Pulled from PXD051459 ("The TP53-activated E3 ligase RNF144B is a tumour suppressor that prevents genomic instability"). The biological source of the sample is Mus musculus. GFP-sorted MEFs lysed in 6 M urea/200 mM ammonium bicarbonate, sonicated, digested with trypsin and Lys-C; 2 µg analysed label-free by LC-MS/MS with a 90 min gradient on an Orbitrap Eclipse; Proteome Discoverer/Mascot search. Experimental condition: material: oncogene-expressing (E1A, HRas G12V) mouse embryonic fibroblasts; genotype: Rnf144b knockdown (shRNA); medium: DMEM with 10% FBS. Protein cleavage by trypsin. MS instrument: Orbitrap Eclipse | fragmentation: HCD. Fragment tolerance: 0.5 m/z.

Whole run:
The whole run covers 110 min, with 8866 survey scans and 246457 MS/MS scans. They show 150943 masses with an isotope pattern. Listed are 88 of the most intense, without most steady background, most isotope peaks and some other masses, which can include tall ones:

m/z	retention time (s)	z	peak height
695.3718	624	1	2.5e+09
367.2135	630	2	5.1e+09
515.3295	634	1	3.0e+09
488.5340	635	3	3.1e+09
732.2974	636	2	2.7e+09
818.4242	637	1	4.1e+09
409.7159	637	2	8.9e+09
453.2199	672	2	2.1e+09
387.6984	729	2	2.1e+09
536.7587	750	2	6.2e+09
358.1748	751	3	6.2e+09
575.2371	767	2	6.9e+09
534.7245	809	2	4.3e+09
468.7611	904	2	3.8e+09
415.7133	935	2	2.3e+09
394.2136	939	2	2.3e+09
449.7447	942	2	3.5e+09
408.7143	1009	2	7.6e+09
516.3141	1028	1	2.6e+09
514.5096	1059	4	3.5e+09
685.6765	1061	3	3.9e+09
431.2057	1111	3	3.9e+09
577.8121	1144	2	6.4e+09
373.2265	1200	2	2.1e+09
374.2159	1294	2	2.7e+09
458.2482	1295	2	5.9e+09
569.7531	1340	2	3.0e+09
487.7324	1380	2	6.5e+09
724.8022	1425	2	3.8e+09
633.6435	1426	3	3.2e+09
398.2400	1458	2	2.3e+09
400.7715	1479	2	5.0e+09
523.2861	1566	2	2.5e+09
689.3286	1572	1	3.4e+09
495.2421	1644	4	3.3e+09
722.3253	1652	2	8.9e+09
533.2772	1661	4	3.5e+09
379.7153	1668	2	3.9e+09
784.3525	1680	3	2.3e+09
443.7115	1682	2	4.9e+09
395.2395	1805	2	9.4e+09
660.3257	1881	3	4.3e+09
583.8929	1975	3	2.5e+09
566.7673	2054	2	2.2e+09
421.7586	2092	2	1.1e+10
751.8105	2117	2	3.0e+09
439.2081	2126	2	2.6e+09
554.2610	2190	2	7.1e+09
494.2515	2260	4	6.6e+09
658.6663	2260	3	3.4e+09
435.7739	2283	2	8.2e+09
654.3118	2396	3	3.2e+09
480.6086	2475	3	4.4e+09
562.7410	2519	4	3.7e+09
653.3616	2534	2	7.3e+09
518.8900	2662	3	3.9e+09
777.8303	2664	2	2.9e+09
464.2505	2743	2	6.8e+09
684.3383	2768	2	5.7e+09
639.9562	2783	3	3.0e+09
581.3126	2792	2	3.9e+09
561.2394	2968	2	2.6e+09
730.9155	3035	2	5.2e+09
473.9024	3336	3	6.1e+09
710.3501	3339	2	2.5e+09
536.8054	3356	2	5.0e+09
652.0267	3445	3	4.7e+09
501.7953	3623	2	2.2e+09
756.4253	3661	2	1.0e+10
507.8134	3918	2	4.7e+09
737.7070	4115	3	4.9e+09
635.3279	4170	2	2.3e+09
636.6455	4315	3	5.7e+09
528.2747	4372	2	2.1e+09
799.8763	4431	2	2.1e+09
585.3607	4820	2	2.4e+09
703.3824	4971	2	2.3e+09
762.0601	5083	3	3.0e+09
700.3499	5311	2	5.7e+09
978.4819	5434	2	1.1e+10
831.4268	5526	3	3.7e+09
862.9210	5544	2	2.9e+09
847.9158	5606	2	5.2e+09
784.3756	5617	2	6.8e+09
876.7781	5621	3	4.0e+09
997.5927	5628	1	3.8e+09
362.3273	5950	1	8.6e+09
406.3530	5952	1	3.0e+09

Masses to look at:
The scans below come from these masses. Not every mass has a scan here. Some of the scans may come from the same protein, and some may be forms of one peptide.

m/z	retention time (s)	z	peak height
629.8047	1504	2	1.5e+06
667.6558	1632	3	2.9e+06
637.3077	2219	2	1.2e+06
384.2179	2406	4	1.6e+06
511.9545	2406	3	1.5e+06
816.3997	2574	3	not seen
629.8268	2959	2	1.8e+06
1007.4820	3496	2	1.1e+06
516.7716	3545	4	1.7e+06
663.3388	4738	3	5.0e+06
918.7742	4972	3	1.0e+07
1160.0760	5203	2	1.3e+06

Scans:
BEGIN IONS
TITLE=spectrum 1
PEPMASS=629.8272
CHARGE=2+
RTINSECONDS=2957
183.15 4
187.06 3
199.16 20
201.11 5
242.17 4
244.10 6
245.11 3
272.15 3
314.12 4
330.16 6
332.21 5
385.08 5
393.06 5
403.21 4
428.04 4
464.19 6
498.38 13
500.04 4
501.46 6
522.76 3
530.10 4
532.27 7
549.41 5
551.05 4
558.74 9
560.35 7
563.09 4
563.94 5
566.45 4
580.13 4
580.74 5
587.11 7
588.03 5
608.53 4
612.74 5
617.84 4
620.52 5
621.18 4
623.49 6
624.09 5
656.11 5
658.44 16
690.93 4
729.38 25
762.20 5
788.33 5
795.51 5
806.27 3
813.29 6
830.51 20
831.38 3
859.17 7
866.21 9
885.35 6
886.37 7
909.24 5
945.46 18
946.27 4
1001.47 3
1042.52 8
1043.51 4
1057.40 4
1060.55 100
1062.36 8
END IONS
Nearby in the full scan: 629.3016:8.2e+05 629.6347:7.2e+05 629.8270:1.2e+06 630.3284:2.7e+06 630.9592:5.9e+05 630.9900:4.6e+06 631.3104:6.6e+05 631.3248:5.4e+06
Fragment annotation:
199.16 b2
314.12 b3
498.38 y4
658.44 y5
729.38 y6
830.51 y7
831.38 y7 M+1
945.46 y8
946.27 y8 M+1
1042.52 y9-H2O
1060.55 y9
Top hit: VVDDTAC(+57.02)PLLR (very strong)

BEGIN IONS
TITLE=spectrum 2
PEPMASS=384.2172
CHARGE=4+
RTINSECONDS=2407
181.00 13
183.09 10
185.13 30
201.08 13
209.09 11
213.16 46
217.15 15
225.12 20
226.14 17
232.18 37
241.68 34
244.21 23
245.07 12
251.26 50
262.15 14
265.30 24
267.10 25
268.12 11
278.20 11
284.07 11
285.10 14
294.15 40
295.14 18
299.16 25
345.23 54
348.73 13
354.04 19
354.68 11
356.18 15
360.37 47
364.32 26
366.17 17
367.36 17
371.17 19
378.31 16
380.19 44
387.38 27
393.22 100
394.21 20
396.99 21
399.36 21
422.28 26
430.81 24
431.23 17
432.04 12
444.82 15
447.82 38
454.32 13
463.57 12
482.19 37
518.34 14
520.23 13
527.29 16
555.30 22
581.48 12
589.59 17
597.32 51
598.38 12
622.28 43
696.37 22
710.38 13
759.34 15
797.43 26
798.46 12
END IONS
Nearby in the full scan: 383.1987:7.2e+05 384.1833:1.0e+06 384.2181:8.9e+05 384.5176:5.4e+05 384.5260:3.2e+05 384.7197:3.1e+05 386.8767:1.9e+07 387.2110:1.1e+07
Fragment annotation:
232.18 y2
241.68 y4²⁺
299.16 y5²⁺ or y8³⁺
345.23 y3
356.18 y6²⁺
360.37 y9³⁺ or b6-H2O²⁺
393.22 y10³⁺
399.36 y7²⁺
447.82 y8²⁺
482.19 y4
589.59 y10²⁺
597.32 y5
598.38 y5 M+1
710.38 y6
797.43 y7
798.46 y7 M+1
Top hit: ENLVR(+28.03)PSLDHLGR (strong)

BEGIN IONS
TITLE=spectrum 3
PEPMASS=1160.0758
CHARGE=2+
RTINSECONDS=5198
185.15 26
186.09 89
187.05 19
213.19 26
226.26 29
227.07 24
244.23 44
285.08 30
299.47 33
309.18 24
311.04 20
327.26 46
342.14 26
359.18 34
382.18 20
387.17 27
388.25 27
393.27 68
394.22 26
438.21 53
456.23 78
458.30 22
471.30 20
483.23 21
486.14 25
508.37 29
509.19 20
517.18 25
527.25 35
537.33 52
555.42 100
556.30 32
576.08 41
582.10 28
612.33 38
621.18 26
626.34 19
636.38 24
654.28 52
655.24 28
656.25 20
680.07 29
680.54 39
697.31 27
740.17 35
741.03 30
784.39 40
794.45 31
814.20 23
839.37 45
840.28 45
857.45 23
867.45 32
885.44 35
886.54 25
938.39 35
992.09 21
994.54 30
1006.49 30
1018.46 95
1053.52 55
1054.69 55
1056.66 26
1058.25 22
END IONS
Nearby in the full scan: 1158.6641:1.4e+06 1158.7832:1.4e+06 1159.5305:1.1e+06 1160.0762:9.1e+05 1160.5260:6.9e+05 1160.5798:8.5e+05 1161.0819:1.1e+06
Fragment annotation:
186.09 b2
285.08 b3
382.18 b4
393.27 y3
394.22 y3 M+1
508.37 y4
621.18 y5
784.39 y6
839.37 b9
938.39 b10
1018.46 y19²⁺
1053.52 y9
Top hit: ANVPAGTEVVC(+57.02)APPTAYIDFAR (very strong)

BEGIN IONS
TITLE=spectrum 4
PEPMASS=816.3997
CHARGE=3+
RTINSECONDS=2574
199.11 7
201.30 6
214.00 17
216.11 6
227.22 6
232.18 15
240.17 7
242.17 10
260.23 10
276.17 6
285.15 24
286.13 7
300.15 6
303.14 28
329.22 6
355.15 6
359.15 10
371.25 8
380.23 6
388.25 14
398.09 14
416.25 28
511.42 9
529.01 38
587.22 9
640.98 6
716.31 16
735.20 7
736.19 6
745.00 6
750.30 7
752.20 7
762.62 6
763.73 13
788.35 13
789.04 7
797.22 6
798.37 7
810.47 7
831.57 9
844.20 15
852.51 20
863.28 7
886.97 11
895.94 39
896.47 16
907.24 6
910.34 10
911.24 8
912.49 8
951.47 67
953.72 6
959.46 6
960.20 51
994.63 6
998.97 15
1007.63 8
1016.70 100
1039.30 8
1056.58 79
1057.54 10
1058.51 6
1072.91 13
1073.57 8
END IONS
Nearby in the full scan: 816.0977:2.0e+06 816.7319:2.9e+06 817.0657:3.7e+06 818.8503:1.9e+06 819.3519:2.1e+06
Fragment annotation:
232.18 b3
242.17 y2-H2O
260.23 y2
285.15 b4-H2O
303.14 b4
371.25 y3-H2O
388.25 a5
416.25 b5
529.01 y9²⁺
587.22 y5
716.31 y6
788.35 y14²⁺
831.57 y7
852.51 y15²⁺
886.97 y16-H2O²⁺
895.94 y16²⁺
960.20 y17²⁺
1007.63 y18-H2O²⁺
1016.70 y18²⁺
1056.58 y9
1057.54 y9 M+1
1072.91 y19²⁺
Top hit: SGSALLQSQSSTEDPKDEPTELK (very strong)

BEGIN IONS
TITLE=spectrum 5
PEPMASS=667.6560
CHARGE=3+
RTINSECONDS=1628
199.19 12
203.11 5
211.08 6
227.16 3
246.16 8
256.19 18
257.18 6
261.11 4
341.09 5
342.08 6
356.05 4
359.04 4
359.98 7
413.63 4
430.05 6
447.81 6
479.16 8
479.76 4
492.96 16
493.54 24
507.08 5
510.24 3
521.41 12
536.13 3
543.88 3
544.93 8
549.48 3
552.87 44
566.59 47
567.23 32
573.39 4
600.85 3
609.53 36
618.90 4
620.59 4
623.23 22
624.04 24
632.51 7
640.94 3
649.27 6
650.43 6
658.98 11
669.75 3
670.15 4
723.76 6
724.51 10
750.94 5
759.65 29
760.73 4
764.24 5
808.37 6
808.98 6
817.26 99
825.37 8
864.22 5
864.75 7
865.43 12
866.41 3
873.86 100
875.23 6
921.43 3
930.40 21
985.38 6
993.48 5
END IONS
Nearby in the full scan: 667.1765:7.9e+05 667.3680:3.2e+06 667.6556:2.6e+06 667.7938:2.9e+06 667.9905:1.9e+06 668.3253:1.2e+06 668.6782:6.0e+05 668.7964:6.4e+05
Fragment annotation:
246.16 y2
256.19 b3
609.53 y11²⁺
649.27 y6
759.65 y14²⁺
764.24 y7
817.26 y15²⁺
865.43 y8
866.41 y8 M+1
873.86 y16²⁺
930.40 y17²⁺
993.48 y9
Top hit: AAILDANDSHQTDTSSQVK (very strong)

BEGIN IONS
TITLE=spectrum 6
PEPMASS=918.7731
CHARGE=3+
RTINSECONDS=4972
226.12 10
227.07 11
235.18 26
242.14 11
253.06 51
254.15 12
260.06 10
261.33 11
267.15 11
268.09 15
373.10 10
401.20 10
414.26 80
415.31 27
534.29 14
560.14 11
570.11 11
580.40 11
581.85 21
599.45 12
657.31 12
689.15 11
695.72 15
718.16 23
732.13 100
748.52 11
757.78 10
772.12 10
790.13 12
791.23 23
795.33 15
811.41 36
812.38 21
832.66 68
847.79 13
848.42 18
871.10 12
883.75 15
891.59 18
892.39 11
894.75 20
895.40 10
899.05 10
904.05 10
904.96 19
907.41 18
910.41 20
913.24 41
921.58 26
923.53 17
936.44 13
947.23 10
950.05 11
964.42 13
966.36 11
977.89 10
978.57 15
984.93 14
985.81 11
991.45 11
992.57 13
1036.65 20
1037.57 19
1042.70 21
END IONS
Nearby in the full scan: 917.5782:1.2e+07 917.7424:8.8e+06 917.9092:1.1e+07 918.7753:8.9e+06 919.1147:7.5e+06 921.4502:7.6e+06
Fragment annotation:
242.14 y2-H2O or b3-H2O
260.06 b3 or y2
414.26 y4
415.31 y4 M+1
580.40 y6-H2O
689.15 b13²⁺ or y13²⁺
811.41 b8
812.38 b8 M+1
832.66 y23³⁺ or b24³⁺
847.79 b16²⁺
894.75 y17²⁺
921.58 b17²⁺
977.89 b18²⁺
Top hit: GSDPSTHQ(+0.98)RPPSEMADFLSDAIPGLK (very weak)

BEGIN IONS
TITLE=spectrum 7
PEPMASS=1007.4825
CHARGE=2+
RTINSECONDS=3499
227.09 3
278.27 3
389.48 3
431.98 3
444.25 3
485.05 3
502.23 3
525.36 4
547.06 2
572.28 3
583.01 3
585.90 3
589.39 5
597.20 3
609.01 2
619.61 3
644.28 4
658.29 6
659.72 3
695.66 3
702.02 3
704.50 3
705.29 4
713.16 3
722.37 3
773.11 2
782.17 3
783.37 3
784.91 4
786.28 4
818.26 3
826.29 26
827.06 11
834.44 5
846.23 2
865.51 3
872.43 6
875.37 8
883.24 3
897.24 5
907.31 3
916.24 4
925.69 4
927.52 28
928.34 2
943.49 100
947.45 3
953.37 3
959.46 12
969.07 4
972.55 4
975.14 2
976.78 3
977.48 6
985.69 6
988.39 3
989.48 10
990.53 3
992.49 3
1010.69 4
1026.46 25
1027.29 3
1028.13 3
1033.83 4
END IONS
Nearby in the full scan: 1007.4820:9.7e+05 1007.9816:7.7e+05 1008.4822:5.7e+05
Fragment annotation:
572.28 b6-H2O
658.29 y5
705.29 b7
818.26 b8
826.29 y7
875.37 b9
927.52 y8
928.34 y8 M+1
988.39 b10
1026.46 y9
1027.29 y9 M+1
Top hit: SANTESDLGIVTPAPEC(+57.02)PR (very strong)

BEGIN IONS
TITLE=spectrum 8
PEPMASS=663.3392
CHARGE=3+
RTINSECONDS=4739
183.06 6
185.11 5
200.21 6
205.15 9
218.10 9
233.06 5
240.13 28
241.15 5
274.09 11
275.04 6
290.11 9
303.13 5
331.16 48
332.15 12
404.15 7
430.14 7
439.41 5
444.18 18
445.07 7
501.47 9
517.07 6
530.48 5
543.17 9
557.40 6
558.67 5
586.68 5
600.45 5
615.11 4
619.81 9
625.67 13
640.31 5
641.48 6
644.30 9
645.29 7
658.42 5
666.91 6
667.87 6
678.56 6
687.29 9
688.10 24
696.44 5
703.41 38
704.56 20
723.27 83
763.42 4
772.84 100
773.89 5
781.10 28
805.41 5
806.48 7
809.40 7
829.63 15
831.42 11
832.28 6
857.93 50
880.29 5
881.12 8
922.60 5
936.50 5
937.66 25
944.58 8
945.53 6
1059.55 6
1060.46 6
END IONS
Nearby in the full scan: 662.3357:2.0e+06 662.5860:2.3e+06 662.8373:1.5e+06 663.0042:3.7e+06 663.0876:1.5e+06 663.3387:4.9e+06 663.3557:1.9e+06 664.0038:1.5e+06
Fragment annotation:
274.09 y2
444.18 b4
445.07 b4 M+1
543.17 b5
688.10 y12²⁺
723.27 y13²⁺
772.84 y14²⁺
809.40 b15²⁺
829.63 y15²⁺
857.93 b16²⁺
1059.55 y9
Top hit: KNSNVAVTDM(+15.99)HFGTVPVR (strong)

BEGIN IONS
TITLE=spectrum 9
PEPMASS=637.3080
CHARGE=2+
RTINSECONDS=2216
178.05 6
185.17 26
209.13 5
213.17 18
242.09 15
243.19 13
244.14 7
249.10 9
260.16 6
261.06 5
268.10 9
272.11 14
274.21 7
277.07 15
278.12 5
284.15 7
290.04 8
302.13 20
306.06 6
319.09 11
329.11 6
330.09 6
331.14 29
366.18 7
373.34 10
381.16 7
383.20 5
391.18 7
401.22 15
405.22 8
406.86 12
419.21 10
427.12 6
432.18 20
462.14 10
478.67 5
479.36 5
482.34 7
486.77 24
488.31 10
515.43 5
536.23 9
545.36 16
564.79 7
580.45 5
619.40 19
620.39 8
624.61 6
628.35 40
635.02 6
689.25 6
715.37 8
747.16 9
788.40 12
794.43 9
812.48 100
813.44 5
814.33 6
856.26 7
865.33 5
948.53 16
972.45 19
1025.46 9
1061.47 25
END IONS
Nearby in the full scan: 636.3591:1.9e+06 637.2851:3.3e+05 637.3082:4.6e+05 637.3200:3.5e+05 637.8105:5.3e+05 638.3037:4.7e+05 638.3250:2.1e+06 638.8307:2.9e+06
Fragment annotation:
274.21 a3
284.15 b3-H2O
302.13 b3
331.14 y3
406.86 y8²⁺
432.18 y4
462.14 b4
486.77 y9²⁺
545.36 y5
628.35 prec-H2O²⁺
715.37 y7
794.43 y8-H2O
812.48 y8
813.44 y8 M+1
814.33 a8
972.45 y9
Top hit: DGEC(+57.02)PAVITPSK (very strong)

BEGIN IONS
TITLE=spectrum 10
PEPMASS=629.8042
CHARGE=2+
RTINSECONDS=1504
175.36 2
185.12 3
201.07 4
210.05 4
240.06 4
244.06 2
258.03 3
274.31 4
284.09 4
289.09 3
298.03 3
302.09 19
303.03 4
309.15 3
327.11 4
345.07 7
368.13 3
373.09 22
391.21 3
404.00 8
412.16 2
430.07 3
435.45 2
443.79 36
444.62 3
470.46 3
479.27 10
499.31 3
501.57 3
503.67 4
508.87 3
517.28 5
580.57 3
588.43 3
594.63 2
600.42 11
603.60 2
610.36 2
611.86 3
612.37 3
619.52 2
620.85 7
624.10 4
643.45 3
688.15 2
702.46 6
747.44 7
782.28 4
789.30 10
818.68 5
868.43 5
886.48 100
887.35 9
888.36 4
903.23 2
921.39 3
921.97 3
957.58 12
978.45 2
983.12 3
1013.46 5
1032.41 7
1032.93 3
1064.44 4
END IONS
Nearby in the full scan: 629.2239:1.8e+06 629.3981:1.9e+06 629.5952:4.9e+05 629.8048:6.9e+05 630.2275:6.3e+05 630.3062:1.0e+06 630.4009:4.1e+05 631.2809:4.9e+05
Fragment annotation:
284.09 b3-H2O
302.09 b3
345.07 a4
373.09 b4
443.79 y8²⁺
479.27 y9²⁺
610.36 b7-H2O
702.46 y6
789.30 y7
868.43 y8-H2O
886.48 y8
887.35 y8 M+1
957.58 y9
Top hit: N(+0.98)GEAPSAQVTQR (very strong)

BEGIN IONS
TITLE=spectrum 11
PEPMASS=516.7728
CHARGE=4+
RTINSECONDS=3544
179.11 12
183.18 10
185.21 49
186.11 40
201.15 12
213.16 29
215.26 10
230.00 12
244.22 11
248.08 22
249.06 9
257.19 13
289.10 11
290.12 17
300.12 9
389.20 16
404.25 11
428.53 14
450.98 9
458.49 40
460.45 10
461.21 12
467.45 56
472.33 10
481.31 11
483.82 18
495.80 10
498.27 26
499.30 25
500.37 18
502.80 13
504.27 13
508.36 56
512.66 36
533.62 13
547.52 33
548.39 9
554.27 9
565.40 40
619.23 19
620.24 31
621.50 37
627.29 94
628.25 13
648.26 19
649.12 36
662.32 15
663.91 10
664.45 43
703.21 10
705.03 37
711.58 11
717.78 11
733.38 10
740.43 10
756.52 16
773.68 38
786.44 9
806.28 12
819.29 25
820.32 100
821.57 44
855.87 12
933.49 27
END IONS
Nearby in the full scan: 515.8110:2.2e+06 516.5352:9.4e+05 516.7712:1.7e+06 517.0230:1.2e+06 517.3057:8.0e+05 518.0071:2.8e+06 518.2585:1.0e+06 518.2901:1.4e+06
Fragment annotation:
248.08 y2
428.53 y8²⁺ or b7²⁺
458.49 y4
512.66 prec-H2O⁴⁺
547.52 y10²⁺
565.40 y15³⁺
627.29 y16³⁺
648.26 y12²⁺
705.03 y13²⁺
756.52 y7
773.68 y14²⁺
Top hit: GQWFHISDTHVQAVPITK (very strong)

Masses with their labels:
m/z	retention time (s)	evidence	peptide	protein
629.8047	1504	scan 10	N(+0.98)GEAPSAQVTQR	Ttf2
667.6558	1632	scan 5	AAILDANDSHQTDTSSQVK	Srp68
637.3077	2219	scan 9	DGEC(+57.02)PAVITPSK	Slc44a2
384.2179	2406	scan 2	ENLVR(+28.03)PSLDHLGR	Scaf8
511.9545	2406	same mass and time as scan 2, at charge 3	ENLVR(+28.03)PSLDHLGR	Scaf8
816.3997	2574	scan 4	SGSALLQSQSSTEDPKDEPTELK	Rnf20
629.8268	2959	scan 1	VVDDTAC(+57.02)PLLR	Slc44a2
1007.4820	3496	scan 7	SANTESDLGIVTPAPEC(+57.02)PR	Usp16
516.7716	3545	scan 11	GQWFHISDTHVQAVPITK	Usp16
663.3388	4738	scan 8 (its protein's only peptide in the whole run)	KNSNVAVTDM(+15.99)HFGTVPVR	Aadacl4fm5 (rests on one peptide)
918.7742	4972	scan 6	GSDPSTHQ(+0.98)RPPSEMADFLSDAIPGLK (only a guess)	Tbc1d15, if the peptide is right
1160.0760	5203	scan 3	ANVPAGTEVVC(+57.02)APPTAYIDFAR	Tpi1

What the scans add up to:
- Scans 1 and 9: 2 peptides of Choline transporter-like protein 2 (Slc44a2, Q8BY89). These scans cover residues 155-166 and 395-405 of its 706 residues.
- Scans 7 and 11: 2 peptides of Ubiquitin carboxyl-terminal hydrolase 16 (Usp16, Q99LG0). These scans cover residues 539-557 and 793-810 of its 825 residues.